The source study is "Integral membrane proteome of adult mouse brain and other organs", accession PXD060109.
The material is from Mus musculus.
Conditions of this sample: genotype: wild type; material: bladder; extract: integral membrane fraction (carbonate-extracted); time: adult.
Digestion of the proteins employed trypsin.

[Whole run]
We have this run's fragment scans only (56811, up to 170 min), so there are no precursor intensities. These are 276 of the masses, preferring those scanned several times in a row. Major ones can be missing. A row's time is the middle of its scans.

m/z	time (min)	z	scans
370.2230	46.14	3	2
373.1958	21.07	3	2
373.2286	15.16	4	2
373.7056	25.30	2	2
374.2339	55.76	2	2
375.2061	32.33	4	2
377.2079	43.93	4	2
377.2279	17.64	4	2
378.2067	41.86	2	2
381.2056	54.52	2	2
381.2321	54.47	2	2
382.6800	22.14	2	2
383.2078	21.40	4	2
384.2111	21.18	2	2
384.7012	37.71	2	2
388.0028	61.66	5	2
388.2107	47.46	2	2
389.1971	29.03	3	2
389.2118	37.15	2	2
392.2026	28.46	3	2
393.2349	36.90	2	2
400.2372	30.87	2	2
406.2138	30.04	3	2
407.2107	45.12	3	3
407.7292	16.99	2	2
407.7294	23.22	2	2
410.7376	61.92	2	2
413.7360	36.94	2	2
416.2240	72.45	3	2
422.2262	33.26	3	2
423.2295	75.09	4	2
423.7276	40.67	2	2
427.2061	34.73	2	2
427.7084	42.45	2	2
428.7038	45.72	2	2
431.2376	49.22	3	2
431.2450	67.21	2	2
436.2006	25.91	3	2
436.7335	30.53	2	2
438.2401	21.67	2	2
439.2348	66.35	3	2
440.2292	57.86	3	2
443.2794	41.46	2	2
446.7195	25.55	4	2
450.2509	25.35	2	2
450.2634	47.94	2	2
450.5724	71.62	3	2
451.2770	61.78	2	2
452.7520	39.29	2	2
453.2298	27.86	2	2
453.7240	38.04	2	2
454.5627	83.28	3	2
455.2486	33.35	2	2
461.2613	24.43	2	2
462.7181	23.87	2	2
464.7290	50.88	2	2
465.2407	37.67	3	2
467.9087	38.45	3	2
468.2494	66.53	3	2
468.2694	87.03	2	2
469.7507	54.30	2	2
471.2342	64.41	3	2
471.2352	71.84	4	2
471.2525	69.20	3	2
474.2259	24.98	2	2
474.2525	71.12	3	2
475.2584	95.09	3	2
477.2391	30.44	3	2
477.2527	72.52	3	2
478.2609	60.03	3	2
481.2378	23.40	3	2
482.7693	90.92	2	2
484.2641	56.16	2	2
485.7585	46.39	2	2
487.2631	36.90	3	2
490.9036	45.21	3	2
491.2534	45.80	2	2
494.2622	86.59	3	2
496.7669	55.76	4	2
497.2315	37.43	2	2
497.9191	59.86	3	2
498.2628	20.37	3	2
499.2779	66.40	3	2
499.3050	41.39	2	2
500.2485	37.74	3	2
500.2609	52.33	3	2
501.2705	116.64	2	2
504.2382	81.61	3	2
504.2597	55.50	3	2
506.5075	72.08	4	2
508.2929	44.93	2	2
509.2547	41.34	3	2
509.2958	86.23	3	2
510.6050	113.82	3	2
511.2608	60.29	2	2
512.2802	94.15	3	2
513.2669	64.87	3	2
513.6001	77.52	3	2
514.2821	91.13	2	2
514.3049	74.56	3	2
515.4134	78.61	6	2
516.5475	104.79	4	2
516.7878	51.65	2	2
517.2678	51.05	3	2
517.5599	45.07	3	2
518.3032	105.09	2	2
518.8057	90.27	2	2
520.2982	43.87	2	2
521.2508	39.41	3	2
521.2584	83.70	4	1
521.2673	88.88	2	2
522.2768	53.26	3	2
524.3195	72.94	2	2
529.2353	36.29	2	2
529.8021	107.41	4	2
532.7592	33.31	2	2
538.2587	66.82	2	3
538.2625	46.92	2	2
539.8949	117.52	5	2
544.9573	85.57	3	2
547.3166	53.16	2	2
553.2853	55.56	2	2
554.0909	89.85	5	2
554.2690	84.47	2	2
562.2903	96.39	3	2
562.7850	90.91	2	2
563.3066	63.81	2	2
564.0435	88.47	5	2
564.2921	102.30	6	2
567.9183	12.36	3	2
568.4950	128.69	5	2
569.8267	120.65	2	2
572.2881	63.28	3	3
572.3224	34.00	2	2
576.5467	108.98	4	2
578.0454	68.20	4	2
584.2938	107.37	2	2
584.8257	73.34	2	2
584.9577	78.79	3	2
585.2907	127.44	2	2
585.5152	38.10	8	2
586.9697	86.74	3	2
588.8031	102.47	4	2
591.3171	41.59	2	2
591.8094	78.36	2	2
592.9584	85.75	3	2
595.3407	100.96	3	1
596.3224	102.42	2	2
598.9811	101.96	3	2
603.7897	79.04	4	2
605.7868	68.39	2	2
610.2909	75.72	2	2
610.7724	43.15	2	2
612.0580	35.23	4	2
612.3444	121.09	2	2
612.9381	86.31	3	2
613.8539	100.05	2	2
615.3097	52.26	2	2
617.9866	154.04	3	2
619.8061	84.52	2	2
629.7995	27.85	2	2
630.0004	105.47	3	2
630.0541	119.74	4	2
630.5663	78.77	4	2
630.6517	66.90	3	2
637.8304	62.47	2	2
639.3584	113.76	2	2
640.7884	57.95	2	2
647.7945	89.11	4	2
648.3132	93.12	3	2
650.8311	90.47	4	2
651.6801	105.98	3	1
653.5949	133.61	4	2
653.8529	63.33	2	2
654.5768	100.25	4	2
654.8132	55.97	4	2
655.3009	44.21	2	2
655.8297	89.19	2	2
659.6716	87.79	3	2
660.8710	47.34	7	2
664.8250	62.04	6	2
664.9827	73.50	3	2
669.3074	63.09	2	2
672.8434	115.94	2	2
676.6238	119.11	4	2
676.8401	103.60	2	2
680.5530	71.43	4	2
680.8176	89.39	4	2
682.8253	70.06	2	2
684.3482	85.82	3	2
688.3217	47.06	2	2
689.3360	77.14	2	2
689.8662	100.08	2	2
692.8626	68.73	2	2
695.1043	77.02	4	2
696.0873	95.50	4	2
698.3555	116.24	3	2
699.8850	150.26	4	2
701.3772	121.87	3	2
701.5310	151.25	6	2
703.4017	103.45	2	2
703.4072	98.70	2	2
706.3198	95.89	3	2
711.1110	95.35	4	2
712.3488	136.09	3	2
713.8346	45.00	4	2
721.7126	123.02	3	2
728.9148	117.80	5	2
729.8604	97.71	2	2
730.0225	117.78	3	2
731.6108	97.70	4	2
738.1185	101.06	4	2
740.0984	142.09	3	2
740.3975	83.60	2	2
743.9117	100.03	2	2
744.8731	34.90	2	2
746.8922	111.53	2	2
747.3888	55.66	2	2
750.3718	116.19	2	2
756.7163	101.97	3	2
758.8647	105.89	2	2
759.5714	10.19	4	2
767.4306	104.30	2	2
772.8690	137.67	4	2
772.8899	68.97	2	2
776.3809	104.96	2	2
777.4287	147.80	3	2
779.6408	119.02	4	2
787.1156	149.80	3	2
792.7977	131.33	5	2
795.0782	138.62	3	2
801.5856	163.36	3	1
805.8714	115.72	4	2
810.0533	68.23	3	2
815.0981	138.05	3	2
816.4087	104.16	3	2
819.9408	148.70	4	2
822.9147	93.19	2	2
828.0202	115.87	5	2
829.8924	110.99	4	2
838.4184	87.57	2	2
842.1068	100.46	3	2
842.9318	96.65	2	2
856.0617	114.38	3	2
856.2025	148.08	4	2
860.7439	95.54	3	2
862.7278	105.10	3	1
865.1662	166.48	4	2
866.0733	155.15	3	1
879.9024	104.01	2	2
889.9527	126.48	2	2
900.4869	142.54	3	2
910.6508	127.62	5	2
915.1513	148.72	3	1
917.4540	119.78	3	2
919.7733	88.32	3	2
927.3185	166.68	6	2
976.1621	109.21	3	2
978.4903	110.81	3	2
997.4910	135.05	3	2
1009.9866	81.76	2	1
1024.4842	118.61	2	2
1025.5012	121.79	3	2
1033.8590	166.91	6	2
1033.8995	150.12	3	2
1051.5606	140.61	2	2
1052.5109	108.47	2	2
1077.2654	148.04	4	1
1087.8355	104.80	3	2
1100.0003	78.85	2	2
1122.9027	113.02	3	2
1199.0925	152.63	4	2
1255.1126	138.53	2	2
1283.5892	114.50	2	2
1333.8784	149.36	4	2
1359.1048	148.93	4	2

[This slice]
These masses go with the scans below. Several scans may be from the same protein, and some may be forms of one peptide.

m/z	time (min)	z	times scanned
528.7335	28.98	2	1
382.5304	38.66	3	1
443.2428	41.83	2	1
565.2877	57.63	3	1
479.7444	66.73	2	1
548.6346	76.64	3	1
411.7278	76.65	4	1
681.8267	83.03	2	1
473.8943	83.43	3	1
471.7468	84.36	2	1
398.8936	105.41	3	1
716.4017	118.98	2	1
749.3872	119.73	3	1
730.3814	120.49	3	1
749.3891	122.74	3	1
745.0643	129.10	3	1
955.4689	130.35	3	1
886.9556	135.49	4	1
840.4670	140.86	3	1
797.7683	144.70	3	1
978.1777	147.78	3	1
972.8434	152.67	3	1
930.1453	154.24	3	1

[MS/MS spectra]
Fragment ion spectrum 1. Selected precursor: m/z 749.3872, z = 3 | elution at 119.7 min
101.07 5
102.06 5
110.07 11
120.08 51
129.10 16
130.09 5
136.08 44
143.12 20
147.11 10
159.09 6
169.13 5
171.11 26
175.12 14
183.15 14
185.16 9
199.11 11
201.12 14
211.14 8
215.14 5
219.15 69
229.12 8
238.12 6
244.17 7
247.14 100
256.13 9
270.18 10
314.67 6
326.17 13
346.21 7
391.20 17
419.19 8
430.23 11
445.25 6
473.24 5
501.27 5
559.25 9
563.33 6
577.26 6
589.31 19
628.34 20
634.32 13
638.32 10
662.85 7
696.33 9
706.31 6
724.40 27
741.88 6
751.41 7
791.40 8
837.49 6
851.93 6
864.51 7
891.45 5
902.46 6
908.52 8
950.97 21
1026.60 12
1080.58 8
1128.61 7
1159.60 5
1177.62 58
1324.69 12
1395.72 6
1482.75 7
Fragment ions:
102.06	immonium E
110.07	immonium H
120.08	immonium F
129.10	y1-H2O
130.09	y1-NH3
136.08	immonium Y
147.11	y1
171.11	PT-CO internal
199.11	PT internal
219.15	a2
238.12	PTG-H2O internal
247.14	b2
256.13	PTG internal
346.21	b3
419.19	PTGY internal
430.23	y3
445.25	FVPT internal
501.27	y4
577.26	PTGYSA internal
589.31	y10^2
634.32	y17^3
638.32	y5
662.85	y11^2
741.88	y13^2
751.41	y6
851.93	y15^2
902.46	y16^2
950.97	y17^2
1080.58	y9
1159.60	y10-H2O
1177.62	y10
1324.69	y11
1395.72	y12
1482.75	y13
Hits:
1) VFVPTGYSAFPSEILHAPE(cam)K - 70%
Protein: Epoxide hydrolase 1 (Ephx1, Q9D379), if the peptide is right

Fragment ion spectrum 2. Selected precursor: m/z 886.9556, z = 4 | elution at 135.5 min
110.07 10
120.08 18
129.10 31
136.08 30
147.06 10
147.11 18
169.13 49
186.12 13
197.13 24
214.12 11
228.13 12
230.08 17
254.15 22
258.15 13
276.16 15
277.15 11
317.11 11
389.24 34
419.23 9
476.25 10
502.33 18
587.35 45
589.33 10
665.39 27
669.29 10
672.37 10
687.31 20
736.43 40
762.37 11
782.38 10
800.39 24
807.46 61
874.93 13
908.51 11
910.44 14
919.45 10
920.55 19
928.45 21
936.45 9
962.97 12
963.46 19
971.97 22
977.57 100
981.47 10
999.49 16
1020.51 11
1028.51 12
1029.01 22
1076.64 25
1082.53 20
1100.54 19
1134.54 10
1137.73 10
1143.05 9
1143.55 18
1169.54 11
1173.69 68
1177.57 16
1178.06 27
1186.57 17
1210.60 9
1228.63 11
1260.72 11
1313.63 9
Fragment ions:
110.07	immonium H
129.10	y1-H2O
136.08	immonium Y
147.11	y1
169.13	PV-CO internal
197.13	PV internal
228.13	LN internal
230.08	ND internal
254.15	PVG internal
258.15	y2-H2O
276.16	y2
277.15	YL internal
317.11	NDS internal
389.24	y3
419.23	LAAY internal
502.33	y4
587.35	y11^2
665.39	y5
669.29	b6-H2O
687.31	b6
736.43	y6
762.37	b21^3
782.38	b7-H2O
800.39	b7
807.46	y7
910.44	b8-H2O
920.55	y8
928.45	b8
936.45	b17^2
962.97	b18-H2O^2
963.46	b18-NH3^2
971.97	b18^2
977.57	y9
981.47	b9-H2O
999.49	b9
1028.51	b19^2
1029.01	b19^2 13C
1076.64	y10
1082.53	b10-H2O
1100.54	b10
1134.54	b21-NH3^2
1143.05	b21^2
1143.55	b21^2 13C
1173.69	y11
1178.06	b22-NH3^2
1186.57	b22^2
1228.63	b11
1260.72	y12
Hits:
1) ESGYLHIQATKPDTVGC(pam)ALNDSPVGLAAYILEK - 65%
Protein: Epoxide hydrolase 1 (Ephx1, Q9D379), if the peptide is right

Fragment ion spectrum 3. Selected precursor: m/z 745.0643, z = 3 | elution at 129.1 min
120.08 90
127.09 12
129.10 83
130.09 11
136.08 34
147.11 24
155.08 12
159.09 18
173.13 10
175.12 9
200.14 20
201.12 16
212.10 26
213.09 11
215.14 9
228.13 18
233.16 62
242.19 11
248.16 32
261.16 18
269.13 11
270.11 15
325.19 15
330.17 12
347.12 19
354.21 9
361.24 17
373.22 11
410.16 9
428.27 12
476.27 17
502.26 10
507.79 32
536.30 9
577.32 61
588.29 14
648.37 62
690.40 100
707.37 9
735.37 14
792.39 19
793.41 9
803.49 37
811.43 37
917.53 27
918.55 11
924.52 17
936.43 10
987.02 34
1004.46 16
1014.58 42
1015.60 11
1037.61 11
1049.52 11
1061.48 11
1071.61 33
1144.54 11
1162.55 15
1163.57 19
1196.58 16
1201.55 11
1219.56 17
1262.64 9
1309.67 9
Fragment ions:
120.08	immonium F
129.10	y1-H2O
130.09	y1-NH3
136.08	immonium Y
147.11	y1
233.16	a2
261.16	b2
373.22	PFK internal
502.26	PFKE internal
648.37	y5
793.41	b13^2
811.43	y6
924.52	y7
987.02	y16^2
1037.61	y8
1196.58	b10
1309.67	b11
Hits:
1) FLGYTEKDLELLYPFKEK - 90%
Protein: Epoxide hydrolase 1 (Ephx1, Q9D379)
Likely also present: KIWC(cam)FGPDGTGPNILTDITK [z=3] - b2 242.19, y2 248.16, y3 361.24, b3 428.27, y4 476.27, y5 577.32, b4 588.29, y6 690.40, b6 792.39, y7 803.49, y8 917.53, b8 1004.46, y9 1014.58, y10 1071.61, b11 1219.56

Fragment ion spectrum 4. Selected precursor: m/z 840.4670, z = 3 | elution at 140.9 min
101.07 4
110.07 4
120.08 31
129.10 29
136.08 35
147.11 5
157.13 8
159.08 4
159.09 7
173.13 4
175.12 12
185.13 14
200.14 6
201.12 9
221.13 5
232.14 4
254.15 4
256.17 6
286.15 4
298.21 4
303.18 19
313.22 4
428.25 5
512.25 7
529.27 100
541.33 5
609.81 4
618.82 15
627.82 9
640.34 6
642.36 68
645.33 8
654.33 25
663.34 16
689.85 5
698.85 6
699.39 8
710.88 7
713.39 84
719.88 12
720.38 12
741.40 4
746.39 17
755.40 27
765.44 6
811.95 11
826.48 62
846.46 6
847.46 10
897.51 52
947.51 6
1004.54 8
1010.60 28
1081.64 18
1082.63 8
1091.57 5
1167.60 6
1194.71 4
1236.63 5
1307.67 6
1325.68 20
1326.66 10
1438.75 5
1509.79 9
Fragment ions:
120.08	immonium F
136.08	immonium Y
157.13	AL-CO internal
159.08	GT internal
175.12	y1
185.13	AL internal
200.14	b2
232.14	y2
256.17	ALA internal
286.15	y3-NH3
298.21	LAL internal
303.18	y3
313.22	b3
428.25	b4
512.25	y5-NH3
529.27	y5
541.33	b5
618.82	b12-H2O^2
627.82	b12^2
642.36	y6
654.33	b13-H2O^2
663.34	b13^2
710.88	b14-H2O^2
713.39	y7
719.88	b14^2
720.38	b14^2 13C
746.39	b15-H2O^2
755.40	b15^2
811.95	b16^2
826.48	y8
847.46	b17^2
897.51	y9
947.51	b9
1004.54	b10
1010.60	y10
1081.64	y11
1167.60	b11
1236.63	b12-H2O
1307.67	b13-H2O
1325.68	b13
1438.75	b14
1509.79	b15
Hits:
1) KALDLGTFTGYSALALALALPEAGR - 99%
Protein: Catechol O-methyltransferase domain-containing protein 1 (Comtd1, Q8BIG7)

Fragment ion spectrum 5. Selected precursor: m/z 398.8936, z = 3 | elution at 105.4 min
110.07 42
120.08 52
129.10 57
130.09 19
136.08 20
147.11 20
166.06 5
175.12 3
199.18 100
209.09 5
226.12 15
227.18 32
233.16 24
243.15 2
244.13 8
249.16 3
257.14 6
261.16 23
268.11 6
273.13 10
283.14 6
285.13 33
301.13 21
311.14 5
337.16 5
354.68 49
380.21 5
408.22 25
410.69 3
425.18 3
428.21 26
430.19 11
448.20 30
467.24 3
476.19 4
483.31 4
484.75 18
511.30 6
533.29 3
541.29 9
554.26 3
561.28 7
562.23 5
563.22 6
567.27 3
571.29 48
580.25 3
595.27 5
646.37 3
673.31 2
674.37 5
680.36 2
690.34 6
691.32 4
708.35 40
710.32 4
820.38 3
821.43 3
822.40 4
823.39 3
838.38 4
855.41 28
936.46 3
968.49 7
Fragment ions:
110.07	immonium H
120.08	immonium F
129.10	y1-H2O
130.09	y1-NH3
136.08	immonium Y
147.11	y1
199.18	a2
227.18	b2
243.15	y2-H2O
244.13	y2-NH3
257.14	FH-CO internal
261.16	y2
273.13	HY-CO internal
283.14	YF-CO internal
285.13	FH internal
301.13	HY internal
311.14	YF internal
354.68	y5^2
408.22	y3
425.18	YFN internal
428.21	y6^2
448.20	FHY internal
484.75	y7^2
511.30	LLFH internal
541.29	y8^2
554.26	y4-NH3
561.28	LFHY internal
571.29	y4
595.27	FHYF internal
691.32	y5-NH3
708.35	y5
838.38	y6-NH3
855.41	y6
968.49	y7
Hits:
1) ILLFHYFNK - 99%
Protein: Probasin (Pbsn, O08976)

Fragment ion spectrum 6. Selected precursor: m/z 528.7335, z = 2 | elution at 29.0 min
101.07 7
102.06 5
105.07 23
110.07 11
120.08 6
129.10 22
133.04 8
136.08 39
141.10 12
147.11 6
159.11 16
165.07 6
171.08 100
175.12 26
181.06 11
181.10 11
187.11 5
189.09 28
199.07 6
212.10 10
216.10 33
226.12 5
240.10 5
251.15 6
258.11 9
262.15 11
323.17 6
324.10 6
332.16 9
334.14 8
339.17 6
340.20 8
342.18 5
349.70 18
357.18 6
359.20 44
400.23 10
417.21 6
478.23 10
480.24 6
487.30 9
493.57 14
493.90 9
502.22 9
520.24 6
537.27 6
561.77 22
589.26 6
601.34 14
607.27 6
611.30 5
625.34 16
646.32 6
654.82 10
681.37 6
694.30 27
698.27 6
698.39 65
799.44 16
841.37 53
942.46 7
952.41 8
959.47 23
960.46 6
Fragment ions:
101.07	immonium Q
102.06	immonium E
120.08	immonium F
175.12	y1
199.07	b2-NH3
216.10	b2
262.15	y2
478.23	y4
589.26	y5-H2O
607.27	y5
694.30	y6
841.37	y7
952.41	y8-NH3
Hits:
1) SQFSESESR - 99%
Protein: Uncharacterized protein KIAA1671 (Kiaa1671, Q8BRV5)

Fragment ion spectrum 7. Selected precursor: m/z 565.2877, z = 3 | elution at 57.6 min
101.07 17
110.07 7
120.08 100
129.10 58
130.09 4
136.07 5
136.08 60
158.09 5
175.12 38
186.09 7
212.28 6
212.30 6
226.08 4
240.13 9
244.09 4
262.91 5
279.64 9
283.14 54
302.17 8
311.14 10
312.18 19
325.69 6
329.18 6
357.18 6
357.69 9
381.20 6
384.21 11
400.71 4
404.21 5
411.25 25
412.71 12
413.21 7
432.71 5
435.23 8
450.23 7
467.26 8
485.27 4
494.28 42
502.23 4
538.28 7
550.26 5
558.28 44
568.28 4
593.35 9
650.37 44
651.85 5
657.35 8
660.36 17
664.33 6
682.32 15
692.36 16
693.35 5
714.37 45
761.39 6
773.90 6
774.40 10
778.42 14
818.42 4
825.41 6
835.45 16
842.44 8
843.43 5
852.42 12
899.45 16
Fragment ions:
101.07	immonium Q
110.07	immonium H
120.08	immonium F
136.08	immonium Y
158.09	y1-NH3
175.12	y1
186.09	GQ internal
226.08	EN-H2O internal
244.09	EN internal
279.64	y4^2
283.14	a2
311.14	b2
312.18	y2
325.69	y6-CH4SO^2
329.18	y5^2
357.69	y6^2
411.25	y3
413.21	NLGQ internal
450.23	y8^2
485.27	KENL internal
494.28	y4-CH4SO
550.26	b4-H2O
558.28	y4
568.28	b4
593.35	y5-CH4SO
650.37	y6-CH4SO
657.35	y5
660.36	y12-CH4SO^2
682.32	b5
692.36	y12^2
714.37	y6
773.90	y13^2
774.40	y13^2 13C
842.44	y7
852.42	b7
899.45	y8
Hits:
1) FYKENLGQGVM(ox)VHR - 99%
Protein: Epoxide hydrolase 1 (Ephx1, Q9D379)

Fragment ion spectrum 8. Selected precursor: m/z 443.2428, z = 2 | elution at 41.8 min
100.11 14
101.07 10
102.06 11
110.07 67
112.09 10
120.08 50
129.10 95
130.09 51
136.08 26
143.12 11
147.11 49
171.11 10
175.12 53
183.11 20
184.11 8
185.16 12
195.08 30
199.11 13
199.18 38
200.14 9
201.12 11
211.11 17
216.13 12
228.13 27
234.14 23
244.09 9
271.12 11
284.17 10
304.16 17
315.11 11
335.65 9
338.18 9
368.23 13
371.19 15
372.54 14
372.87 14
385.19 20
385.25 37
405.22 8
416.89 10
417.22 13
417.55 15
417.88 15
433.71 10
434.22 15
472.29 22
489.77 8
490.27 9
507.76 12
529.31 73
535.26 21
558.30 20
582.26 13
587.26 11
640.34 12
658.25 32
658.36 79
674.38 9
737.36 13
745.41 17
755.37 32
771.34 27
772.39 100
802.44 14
Fragment ions:
102.06	immonium E
112.09	immonium R-NH3
175.12	y1
200.14	a2
211.11	b2-NH3
228.13	b2
368.23	y3-NH3
385.25	y3
472.29	y4
529.31	y5
640.34	y6-H2O
755.37	y7-NH3
772.39	y7
Hits:
1) INEGSPLR - 99%
Protein: Probasin (Pbsn, O08976)

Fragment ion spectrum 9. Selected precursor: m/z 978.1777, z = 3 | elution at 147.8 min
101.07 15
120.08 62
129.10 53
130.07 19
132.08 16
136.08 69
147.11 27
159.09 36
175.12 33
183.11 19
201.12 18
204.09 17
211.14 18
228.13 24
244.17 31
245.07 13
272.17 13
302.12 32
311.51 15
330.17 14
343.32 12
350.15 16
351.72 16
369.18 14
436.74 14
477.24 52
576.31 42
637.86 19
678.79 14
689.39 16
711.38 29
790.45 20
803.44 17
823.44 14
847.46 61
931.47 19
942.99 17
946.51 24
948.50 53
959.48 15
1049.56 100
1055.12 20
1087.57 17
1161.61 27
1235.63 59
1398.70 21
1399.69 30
Fragment ions:
101.07	immonium Q
120.08	immonium F
136.08	immonium Y
159.09	immonium W
175.12	y1
183.11	SL-H2O internal
201.12	SL internal
228.13	NI internal
245.07	ED internal
350.15	YW internal
477.24	y4
576.31	y5
637.86	b11^2
689.39	y6
711.38	b12^2
790.45	y7
847.46	y8
931.47	y9-NH3
946.51	b8
948.50	y9
1049.56	y10
1161.61	b10
1235.63	y11
1398.70	y12
1399.69	y12 13C
Hits:
1) KFSLEDLLTNIM(ox)IYWTTGTIVSSQR - 99%
Protein: Epoxide hydrolase 1 (Ephx1, Q9D379)

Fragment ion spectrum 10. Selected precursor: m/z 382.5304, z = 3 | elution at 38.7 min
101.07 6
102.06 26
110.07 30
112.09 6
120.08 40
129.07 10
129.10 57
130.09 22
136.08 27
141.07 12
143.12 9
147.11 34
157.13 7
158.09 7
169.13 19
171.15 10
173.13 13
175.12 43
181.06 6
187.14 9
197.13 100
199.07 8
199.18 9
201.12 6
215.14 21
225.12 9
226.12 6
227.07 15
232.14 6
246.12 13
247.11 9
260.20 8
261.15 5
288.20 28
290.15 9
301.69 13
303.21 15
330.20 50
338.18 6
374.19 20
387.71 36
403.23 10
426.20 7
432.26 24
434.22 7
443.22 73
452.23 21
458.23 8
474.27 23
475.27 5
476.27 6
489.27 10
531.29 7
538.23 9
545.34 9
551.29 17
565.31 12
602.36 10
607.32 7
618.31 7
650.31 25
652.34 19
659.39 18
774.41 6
Fragment ions:
102.06	a1
112.09	immonium R-NH3
129.10	y1-H2O
130.09	y1-NH3
147.11	y1
215.14	a2
225.12	b2-H2O
301.69	y5^2
303.21	y2
330.20	y6^2
387.71	y7^2
432.26	y3
443.22	y8-H2O^2
452.23	y8^2
545.34	y4
602.36	y5
659.39	y6
774.41	y7
Hits:
1) ELEDGGLERK - 99%
Protein: Epoxide hydrolase 1 (Ephx1, Q9D379)

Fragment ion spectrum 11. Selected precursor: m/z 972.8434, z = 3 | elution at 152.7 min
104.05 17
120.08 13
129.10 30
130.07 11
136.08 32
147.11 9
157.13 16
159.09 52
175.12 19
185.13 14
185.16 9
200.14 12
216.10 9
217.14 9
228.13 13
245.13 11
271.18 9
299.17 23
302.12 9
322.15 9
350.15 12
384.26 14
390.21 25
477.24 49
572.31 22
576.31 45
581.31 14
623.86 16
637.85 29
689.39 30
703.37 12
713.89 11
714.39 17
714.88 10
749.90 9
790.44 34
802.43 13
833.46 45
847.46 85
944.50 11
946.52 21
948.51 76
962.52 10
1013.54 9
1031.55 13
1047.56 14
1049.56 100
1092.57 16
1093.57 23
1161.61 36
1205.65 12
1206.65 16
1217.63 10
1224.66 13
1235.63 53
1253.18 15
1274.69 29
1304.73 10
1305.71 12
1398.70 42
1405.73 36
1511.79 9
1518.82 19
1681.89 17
Against scan 9, this peptide measures about 16.00 Da lighter. Recurring here: that scan's y5, y6, y7, y8, y9, y10, y11 and y12. Shifted by that mass, divided by the ion's charge: that scan's b12^2 to 703.37.
Fragment ions:
104.05	immonium M
120.08	immonium F
136.08	immonium Y
159.09	immonium W
175.12	y1
200.14	NI-CO internal
216.10	TN internal
217.14	IM-CO internal
228.13	NI internal
245.13	IM internal
322.15	YW-CO internal
350.15	YW internal
390.21	y3
477.24	y4
572.31	b10-H2O^2
576.31	y5
581.31	b10^2
637.85	b11^2
689.39	y6
703.37	b12^2
790.44	y7
847.46	y8
946.52	b8
948.51	y9
1031.55	y10-H2O
1047.56	b9
1049.56	y10
1161.61	b10
1217.63	y11-H2O
1235.63	y11
1274.69	b11
1398.70	y12
1405.73	b12
1511.79	y13
1518.82	b13
1681.89	b14
Hits:
1) KFSLEDLLTNIMIYWTTGTIVSSQR - 99%
Protein: Epoxide hydrolase 1 (Ephx1, Q9D379)

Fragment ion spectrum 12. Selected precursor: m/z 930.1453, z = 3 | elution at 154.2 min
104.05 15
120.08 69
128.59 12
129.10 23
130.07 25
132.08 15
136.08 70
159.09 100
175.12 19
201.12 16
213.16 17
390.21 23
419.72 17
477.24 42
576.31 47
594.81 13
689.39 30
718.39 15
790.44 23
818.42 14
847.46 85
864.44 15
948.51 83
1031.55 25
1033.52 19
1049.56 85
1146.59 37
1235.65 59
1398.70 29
Relative to scan 11, this peptide measures about 128.09 Da lighter. Recurring here: scan 11's y5, y6, y7, y8, y9, y10, y11 and y12. Shifted by that mass: that scan's b8 to 818.42 (b7 here), b10 to 1033.52 (b9 here), b11 to 1146.59 (b10 here).
Fragment ions:
104.05	immonium M
120.08	immonium F
136.08	immonium Y
159.09	immonium W
175.12	y1
201.12	SL internal
213.16	IV internal
390.21	y3
477.24	b4
576.31	y5
689.39	y6
790.44	y7
818.42	b7
847.46	y8
948.51	y9
1031.55	y10-H2O
1033.52	b9
1049.56	y10
1146.59	b10
1235.65	y11
1398.70	y12
Hits:
1) FSLEDLLTNIMIYWTTGTIVSSQR - 99%
Protein: Epoxide hydrolase 1 (Ephx1, Q9D379)

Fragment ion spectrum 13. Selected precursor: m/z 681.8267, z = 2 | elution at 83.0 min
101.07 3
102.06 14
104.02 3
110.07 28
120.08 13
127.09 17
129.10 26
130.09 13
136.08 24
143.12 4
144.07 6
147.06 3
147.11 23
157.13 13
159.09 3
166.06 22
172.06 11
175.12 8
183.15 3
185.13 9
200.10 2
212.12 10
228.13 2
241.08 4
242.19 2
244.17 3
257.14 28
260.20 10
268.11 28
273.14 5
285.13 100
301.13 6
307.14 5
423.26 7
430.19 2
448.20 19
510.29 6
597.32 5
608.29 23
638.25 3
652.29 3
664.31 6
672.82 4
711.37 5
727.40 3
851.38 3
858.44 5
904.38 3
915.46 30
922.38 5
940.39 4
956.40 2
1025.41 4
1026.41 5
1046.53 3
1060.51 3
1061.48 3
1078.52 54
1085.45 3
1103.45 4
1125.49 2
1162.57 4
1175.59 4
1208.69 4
Fragment ions:
110.07	immonium H
120.08	immonium F
129.10	y1-H2O
130.09	y1-NH3
136.08	immonium Y
147.11	y1
242.19	y2-H2O
257.14	a2
260.20	y2
285.13	b2
423.26	y3
430.19	b3-H2O
448.20	b3
510.29	y4
597.32	y5
608.29	y10^2
652.29	b5
672.82	precursor-H2O^2
711.37	y6
858.44	y7
915.46	y8
922.38	b8-H2O
940.39	b8
1060.51	y9-H2O
1078.52	y9
1085.45	b9-H2O
1103.45	b9
Hits:
1) FHYGFNSSYLK - 99%
Protein: Epoxide hydrolase 1 (Ephx1, Q9D379)

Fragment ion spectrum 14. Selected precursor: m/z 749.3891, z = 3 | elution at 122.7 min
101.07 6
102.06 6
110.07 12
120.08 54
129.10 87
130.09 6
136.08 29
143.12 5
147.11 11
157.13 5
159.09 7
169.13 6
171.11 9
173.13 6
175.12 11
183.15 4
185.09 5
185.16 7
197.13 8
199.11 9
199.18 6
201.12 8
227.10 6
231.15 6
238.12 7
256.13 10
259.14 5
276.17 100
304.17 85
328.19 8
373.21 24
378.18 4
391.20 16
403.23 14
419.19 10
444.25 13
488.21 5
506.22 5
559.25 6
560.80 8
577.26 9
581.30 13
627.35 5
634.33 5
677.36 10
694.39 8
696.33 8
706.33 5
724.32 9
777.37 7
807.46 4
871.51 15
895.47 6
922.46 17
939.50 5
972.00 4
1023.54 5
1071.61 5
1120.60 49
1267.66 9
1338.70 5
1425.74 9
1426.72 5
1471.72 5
Fragment ions:
102.06	immonium E
110.07	immonium H
120.08	immonium F
129.10	a1
130.09	y1-NH3
136.08	immonium Y
147.11	y1
169.13	VP-CO internal
171.11	PT-CO internal
185.09	PS internal
197.13	VP internal
199.11	PT internal
227.10	PE internal
238.12	PTG-H2O internal
256.13	PTG internal
276.17	a2
304.17	b2
373.21	y3
403.23	b3
419.19	PTGY internal
444.25	y4
506.22	PTGYS internal
560.80	y10^2
577.26	PTGYSA internal
581.30	y5
634.33	y11^2
677.36	y6-NH3
694.39	y6
807.46	y7
922.46	y17^2
972.00	y18^2
1023.54	y9
1120.60	y10
1267.66	y11
1338.70	y12
1425.74	y13
Hits:
1) (cam)-VFVPTGYSAFPSEILHAPEK - 70%
Protein: Epoxide hydrolase 1 (Ephx1, Q9D379), if the peptide is right

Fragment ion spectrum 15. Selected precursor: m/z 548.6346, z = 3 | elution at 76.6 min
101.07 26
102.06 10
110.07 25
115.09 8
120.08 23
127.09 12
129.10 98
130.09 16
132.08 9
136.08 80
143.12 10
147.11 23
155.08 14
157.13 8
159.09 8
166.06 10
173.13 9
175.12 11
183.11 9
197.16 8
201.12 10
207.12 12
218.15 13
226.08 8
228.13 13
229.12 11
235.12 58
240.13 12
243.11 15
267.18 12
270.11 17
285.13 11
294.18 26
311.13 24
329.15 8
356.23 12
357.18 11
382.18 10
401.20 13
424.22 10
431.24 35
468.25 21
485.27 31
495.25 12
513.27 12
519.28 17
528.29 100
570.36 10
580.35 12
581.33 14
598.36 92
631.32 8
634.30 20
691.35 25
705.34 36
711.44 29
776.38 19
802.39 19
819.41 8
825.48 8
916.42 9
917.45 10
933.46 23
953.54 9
Fragment ions:
101.07	immonium Q
102.06	immonium E
110.07	immonium H
120.08	b2-H2O^2
129.10	y1-H2O
130.09	y1-NH3
136.08	immonium Y
147.11	y1
201.12	VE-CO internal
207.12	PH-CO internal
228.13	QV internal
229.12	VE internal
235.12	PH internal
240.13	b2-NH3
243.11	NQ internal
294.18	y2
356.23	b3
357.18	QVE internal
431.24	y3
485.27	b4
528.29	y4
570.36	a5
580.35	b5-H2O
581.33	b5-NH3
598.36	b5
691.35	y5
711.44	b6
802.39	y6-NH3
819.41	y6
825.48	b7
916.42	y7-NH3
933.46	y7
953.54	b8
Hits:
1) KQVEILNQYPHFK - 99%
Protein: Epoxide hydrolase 1 (Ephx1, Q9D379)

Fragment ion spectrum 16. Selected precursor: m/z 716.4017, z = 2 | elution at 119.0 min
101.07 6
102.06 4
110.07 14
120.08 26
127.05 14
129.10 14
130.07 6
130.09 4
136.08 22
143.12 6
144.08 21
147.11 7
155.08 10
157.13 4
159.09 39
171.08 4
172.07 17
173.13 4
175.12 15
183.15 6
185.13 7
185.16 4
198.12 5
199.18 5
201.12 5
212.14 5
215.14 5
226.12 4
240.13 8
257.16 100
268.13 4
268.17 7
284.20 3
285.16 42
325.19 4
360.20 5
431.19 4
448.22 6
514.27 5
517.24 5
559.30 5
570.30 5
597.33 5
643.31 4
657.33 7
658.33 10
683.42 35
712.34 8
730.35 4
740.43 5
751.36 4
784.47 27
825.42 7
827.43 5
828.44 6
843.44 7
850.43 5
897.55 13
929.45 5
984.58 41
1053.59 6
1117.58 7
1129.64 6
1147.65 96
Fragment ions:
101.07	immonium Q
136.08	immonium Y
144.08	a1
172.07	b1
173.13	SL-CO internal
175.12	y1
201.12	SL internal
215.14	LT internal
257.16	a2
268.13	b2-NH3
284.20	LLG internal
285.16	b2
360.20	y3
431.19	b3-NH3
448.22	b3
517.24	b4-H2O
683.42	y6
784.47	y7
897.55	y8
984.58	y9
1129.64	b10
1147.65	y10
Hits:
1) (cam)-NIYSLTPLLGQR - 80%
Protein: Epoxide hydrolase 1 (Ephx1, Q9D379), if the peptide is right

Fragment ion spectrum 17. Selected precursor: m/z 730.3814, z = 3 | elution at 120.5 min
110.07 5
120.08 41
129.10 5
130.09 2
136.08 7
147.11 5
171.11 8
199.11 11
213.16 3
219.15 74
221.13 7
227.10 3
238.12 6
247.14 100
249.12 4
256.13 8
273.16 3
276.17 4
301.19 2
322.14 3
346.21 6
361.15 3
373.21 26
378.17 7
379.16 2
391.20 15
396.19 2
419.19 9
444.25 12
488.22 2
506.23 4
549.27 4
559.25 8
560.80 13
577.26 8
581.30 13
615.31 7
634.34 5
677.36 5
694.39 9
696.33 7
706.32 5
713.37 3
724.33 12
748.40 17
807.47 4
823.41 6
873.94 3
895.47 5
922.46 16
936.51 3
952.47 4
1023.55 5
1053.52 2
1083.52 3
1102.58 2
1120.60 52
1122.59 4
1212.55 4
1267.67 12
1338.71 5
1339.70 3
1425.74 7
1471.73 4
Fragment ions:
110.07	immonium H
120.08	immonium F
129.10	y1-H2O
130.09	y1-NH3
136.08	immonium Y
147.11	y1
171.11	PT-CO internal
199.11	PT internal
219.15	a2
227.10	PE internal
238.12	PTG-H2O internal
247.14	b2
256.13	PTG internal
322.14	TGY internal
346.21	b3
373.21	y3
379.16	GYSA internal
419.19	PTGY internal
444.25	y4
506.23	PTGYS internal
560.80	y10^2
577.26	PTGYSA internal
581.30	y5
615.31	y17^3
634.34	y11^2
677.36	y6-NH3
694.39	y6
713.37	y13^2
807.47	y7
873.94	y16^2
922.46	b9
936.51	y8
1023.55	y9
1102.58	y10-H2O
1120.60	y10
1267.67	y11
1338.71	y12
1425.74	y13
Hits:
1) VFVPTGYSAFPSEILHAPEK - 99%
Protein: Epoxide hydrolase 1 (Ephx1, Q9D379)

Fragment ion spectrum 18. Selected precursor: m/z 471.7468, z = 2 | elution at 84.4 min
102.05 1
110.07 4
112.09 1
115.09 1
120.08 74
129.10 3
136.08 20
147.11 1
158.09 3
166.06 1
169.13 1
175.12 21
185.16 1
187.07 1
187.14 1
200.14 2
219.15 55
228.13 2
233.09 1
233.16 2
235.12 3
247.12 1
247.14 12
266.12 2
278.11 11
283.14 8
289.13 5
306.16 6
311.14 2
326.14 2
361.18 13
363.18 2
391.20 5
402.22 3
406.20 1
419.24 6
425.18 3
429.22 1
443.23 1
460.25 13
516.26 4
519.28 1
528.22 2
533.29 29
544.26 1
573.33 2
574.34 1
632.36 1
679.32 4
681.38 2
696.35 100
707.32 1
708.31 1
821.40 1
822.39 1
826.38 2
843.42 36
Fragment ions:
112.09	immonium R-NH3
120.08	immonium F
136.08	immonium Y
158.09	y1-NH3
175.12	y1
200.14	NI-CO internal
219.15	a2
228.13	NI internal
247.14	b2
278.11	YN internal
283.14	FY-CO internal
289.13	y2-NH3
306.16	y2
311.14	FY internal
391.20	YNI internal
402.22	y3-NH3
419.24	y3
425.18	FYN internal
516.26	y4-NH3
533.29	y4
679.32	y5-NH3
696.35	y5
843.42	y6
Hits:
1) VFYNIMR - 99%
Protein: Epoxide hydrolase 1 (Ephx1, Q9D379)

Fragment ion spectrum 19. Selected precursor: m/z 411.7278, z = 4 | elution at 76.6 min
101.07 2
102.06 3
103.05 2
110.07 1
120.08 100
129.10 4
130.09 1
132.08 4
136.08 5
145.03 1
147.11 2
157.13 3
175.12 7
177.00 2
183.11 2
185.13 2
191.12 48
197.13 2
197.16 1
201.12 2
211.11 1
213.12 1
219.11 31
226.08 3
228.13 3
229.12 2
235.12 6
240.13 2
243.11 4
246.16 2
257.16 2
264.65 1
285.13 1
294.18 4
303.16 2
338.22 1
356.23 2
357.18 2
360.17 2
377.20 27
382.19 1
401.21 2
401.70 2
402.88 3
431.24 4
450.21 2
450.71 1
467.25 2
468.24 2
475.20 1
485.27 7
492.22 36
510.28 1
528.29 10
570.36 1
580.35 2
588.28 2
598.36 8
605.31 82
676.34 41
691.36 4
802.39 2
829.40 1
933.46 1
The same neutral mass as scan 15, at another charge and at about the same time. Recurring here: that scan's b4, b5, y1, y2, y3, y4, y5 and y7.
Fragment ions:
101.07	immonium Q
102.06	immonium E
110.07	immonium H
120.08	b2-H2O^2
129.10	y1-H2O
130.09	y1-NH3
136.08	immonium Y
147.11	y1
240.13	b2-NH3
257.16	b2
264.65	y4^2
294.18	y2
338.22	b3-H2O
356.23	b3
357.18	QVE internal
382.19	PHF internal
401.70	y6-NH3^2
431.24	y3
468.24	b4-NH3
485.27	b4
510.28	y4-H2O
528.29	y4
570.36	a5
580.35	b5-H2O
598.36	b5
691.36	y5
802.39	y6-NH3
933.46	y7
Hits:
1) KQVEILNQYPHFK - 99%
Protein: Epoxide hydrolase 1 (Ephx1, Q9D379)
Likely also present: FALDMAR [z=2] - y1 175.12, b2 219.11, y2 246.16, y3 377.20, y4 492.22, y5 605.31, y6 676.34

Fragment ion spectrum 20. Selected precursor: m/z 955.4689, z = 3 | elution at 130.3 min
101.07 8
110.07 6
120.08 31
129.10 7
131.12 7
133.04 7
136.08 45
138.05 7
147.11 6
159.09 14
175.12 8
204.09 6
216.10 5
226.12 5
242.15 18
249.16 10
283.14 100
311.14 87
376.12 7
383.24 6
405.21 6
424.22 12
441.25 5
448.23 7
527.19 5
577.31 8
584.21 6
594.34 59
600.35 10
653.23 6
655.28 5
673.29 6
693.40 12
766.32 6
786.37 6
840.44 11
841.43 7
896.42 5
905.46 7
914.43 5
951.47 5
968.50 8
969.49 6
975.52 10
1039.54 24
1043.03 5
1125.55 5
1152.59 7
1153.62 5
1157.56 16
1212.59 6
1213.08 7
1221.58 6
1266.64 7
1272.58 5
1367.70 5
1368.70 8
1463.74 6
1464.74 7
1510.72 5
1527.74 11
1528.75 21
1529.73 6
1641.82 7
Fragment ions:
101.07	immonium Q
110.07	immonium H
120.08	immonium F
129.10	y1-H2O
133.04	immonium C(cam)
136.08	immonium Y
147.11	y1
159.09	immonium W
216.10	TN internal
242.15	IQ internal
283.14	a2
311.14	b2
383.24	y3
405.21	YIQ internal
424.22	b3
448.23	VPNH internal
577.31	y5-NH3
594.34	y5
693.40	y6
840.44	y7
951.47	y8-NH3
968.50	y8
1039.54	y9
1367.70	y12
1368.70	y12 13C
1463.74	y13-CH4SO
1464.74	y13-CH4SO 13C
1510.72	y13-NH3
1527.74	y13
Hits:
1) FYIQGGDWGSLIC(cam)TNIAQM(ox)VPNHVK - 99%
Protein: Epoxide hydrolase 1 (Ephx1, Q9D379)

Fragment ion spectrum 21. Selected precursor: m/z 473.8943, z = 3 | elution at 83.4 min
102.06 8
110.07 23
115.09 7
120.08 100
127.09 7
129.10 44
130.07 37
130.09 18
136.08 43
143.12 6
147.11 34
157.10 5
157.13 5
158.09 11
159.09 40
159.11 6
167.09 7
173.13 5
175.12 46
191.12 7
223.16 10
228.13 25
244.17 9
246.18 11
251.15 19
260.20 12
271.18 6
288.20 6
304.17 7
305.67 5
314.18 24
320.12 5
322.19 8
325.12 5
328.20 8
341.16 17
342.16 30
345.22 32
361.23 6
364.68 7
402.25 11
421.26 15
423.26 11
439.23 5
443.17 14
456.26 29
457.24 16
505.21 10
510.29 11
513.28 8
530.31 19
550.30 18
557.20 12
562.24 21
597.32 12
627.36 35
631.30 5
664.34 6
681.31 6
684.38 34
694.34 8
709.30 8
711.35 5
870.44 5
Fragment ions:
110.07	immonium H
120.08	immonium F
129.10	y1-H2O
130.09	y1-NH3
136.08	immonium Y
147.11	y1
260.20	y2
342.16	b2
423.26	y3
505.21	b3
510.29	y4
562.24	b4
597.32	y5
681.31	a5
694.34	y6-NH3
709.30	b5
711.35	y6
Hits:
1) FH(cam)YGFNSSYLK - 45%
2) (cam)-FHYGFNSSYLK - 30%
Positional isomers that this scan does not fully resolve.
Protein: Epoxide hydrolase 1 (Ephx1, Q9D379), if the peptide is right

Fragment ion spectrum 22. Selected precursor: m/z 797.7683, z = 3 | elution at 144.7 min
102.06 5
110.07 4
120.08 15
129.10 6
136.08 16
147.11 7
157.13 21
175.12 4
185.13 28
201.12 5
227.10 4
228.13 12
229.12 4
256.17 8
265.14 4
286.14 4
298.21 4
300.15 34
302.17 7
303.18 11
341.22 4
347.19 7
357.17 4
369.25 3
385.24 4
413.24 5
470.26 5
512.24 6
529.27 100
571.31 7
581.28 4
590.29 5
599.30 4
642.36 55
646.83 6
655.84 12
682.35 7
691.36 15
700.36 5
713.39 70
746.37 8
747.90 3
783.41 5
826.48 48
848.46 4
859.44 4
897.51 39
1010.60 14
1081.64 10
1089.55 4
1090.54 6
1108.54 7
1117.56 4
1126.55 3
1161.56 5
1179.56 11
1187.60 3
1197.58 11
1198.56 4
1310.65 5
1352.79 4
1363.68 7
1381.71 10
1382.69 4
Relative to scan 4, this peptide measures about 128.10 Da lighter. The peaks in common include scan 4's y3, y5, y6, y7, y8, y9, y10 and y11. Shifted by that mass: scan 4's b3 to 185.13 (b2 here), b4 to 300.15 (b3 here), b5 to 413.24 (b4 here), b13 to 1197.58 (b12 here), b14 to 1310.65 (b13 here).
Fragment ions:
102.06	immonium E
120.08	immonium F
136.08	immonium Y
157.13	a2
175.12	y1
185.13	b2
201.12	LD-CO internal
227.10	PE internal
229.12	LD internal
256.17	ALA internal
265.14	y5^2
286.14	DLG internal
298.21	LAL internal
300.15	b3
303.18	y3
369.25	ALAL internal
385.24	a4
413.24	b4
470.26	b5
512.24	y5-NH3
529.27	y5
571.31	b6
642.36	y6
713.39	y7
826.48	y8
897.51	y9
1010.60	y10
1081.64	y11
1108.54	b11-H2O
1126.55	b11
1179.56	b12-H2O
1197.58	b12
1310.65	b13
1352.79	y14
1363.68	b14-H2O
Hits:
1) ALDLGTFTGYSALALALALPEAGR - 99%
Protein: Catechol O-methyltransferase domain-containing protein 1 (Comtd1, Q8BIG7)

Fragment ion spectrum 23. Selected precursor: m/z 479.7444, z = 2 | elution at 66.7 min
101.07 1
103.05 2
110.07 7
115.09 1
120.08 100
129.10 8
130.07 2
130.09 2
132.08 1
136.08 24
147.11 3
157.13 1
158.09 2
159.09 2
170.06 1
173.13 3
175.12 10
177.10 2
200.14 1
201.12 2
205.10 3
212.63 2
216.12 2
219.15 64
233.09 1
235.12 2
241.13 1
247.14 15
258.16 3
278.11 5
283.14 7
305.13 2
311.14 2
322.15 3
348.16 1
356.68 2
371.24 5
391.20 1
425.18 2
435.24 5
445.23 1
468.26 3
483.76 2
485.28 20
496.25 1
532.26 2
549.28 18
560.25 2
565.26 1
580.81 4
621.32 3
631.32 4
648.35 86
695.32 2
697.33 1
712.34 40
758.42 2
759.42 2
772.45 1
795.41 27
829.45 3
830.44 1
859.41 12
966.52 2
Compared with scan 18, the neutral mass is about 16.00 Da heavier. Shared peaks include scan 18's b2 and y1. Shifted by that mass: that scan's y2 to 322.15, y3 to 435.24, y4 to 549.28, y5 to 712.34, y6 to 859.41.
Fragment ions:
120.08	immonium F
136.08	immonium Y
158.09	y1-NH3
175.12	y1
219.15	a2
247.14	b2
258.16	y2-CH4SO
278.11	YN internal
283.14	FY-CO internal
305.13	y2-NH3
311.14	FY internal
322.15	y2
348.16	y5-NH3^2
356.68	y5^2
371.24	y3-CH4SO
391.20	YNI internal
425.18	FYN internal
435.24	y3
485.28	y4-CH4SO
549.28	y4
648.35	y5-CH4SO
695.32	y5-NH3
712.34	y5
795.41	y6-CH4SO
859.41	y6
Hits:
1) VFYNIM(ox)R - 99%
Protein: Epoxide hydrolase 1 (Ephx1, Q9D379)

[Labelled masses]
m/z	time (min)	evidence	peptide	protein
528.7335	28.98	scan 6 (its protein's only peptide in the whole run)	SQFSESESR	Kiaa1671 (rests on one peptide)
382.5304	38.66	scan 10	ELEDGGLERK	Ephx1
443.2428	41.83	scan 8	INEGSPLR	Pbsn
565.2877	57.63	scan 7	FYKENLGQGVM(ox)VHR	Ephx1
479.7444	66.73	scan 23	VFYNIM(ox)R	Ephx1
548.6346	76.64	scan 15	KQVEILNQYPHFK	Ephx1
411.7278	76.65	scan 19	KQVEILNQYPHFK	Ephx1
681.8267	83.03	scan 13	FHYGFNSSYLK	Ephx1
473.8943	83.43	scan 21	FH(cam)YGFNSSYLK (only a guess)	Ephx1, if the peptide is right
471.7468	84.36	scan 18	VFYNIMR	Ephx1
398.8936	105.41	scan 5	ILLFHYFNK	Pbsn
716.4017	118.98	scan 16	(cam)-NIYSLTPLLGQR (uncertain)	Ephx1, if the peptide is right
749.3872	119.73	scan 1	VFVPTGYSAFPSEILHAPE(cam)K (uncertain)	Ephx1, if the peptide is right
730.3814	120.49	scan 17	VFVPTGYSAFPSEILHAPEK	Ephx1
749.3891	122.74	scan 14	(cam)-VFVPTGYSAFPSEILHAPEK (uncertain)	Ephx1, if the peptide is right
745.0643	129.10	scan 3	FLGYTEKDLELLYPFKEK	Ephx1
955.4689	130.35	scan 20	FYIQGGDWGSLIC(cam)TNIAQM(ox)VPNHVK	Ephx1
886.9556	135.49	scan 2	ESGYLHIQATKPDTVGC(pam)ALNDSPVGLAAYILEK (uncertain)	Ephx1, if the peptide is right
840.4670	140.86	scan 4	KALDLGTFTGYSALALALALPEAGR	Comtd1
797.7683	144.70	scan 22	ALDLGTFTGYSALALALALPEAGR	Comtd1
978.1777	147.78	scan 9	KFSLEDLLTNIM(ox)IYWTTGTIVSSQR	Ephx1
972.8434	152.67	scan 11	KFSLEDLLTNIMIYWTTGTIVSSQR	Ephx1
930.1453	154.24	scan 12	FSLEDLLTNIMIYWTTGTIVSSQR	Ephx1

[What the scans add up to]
- Scans 3, 7, 9, 10, 11, 12, 13, 15, 17, 18, 19, 20 and 23: 10 peptides of Epoxide hydrolase 1 (Ephx1, Q9D379). These scans cover residues 81-91, 105-117, 220-244, 271-295, 339-386 and 392-411 of its 455 residues. Scans 1, 2, 14, 16 and 21 may belong here too.
- Scans 4 and 22: 2 peptides of Catechol O-methyltransferase domain-containing protein 1 (Comtd1, Q8BIG7). These scans cover residues 105-129 of its 262 residues.
- Scans 5 and 8: 2 peptides of Probasin (Pbsn, O08976). These scans cover residues 43-50 and 110-118 of its 174 residues.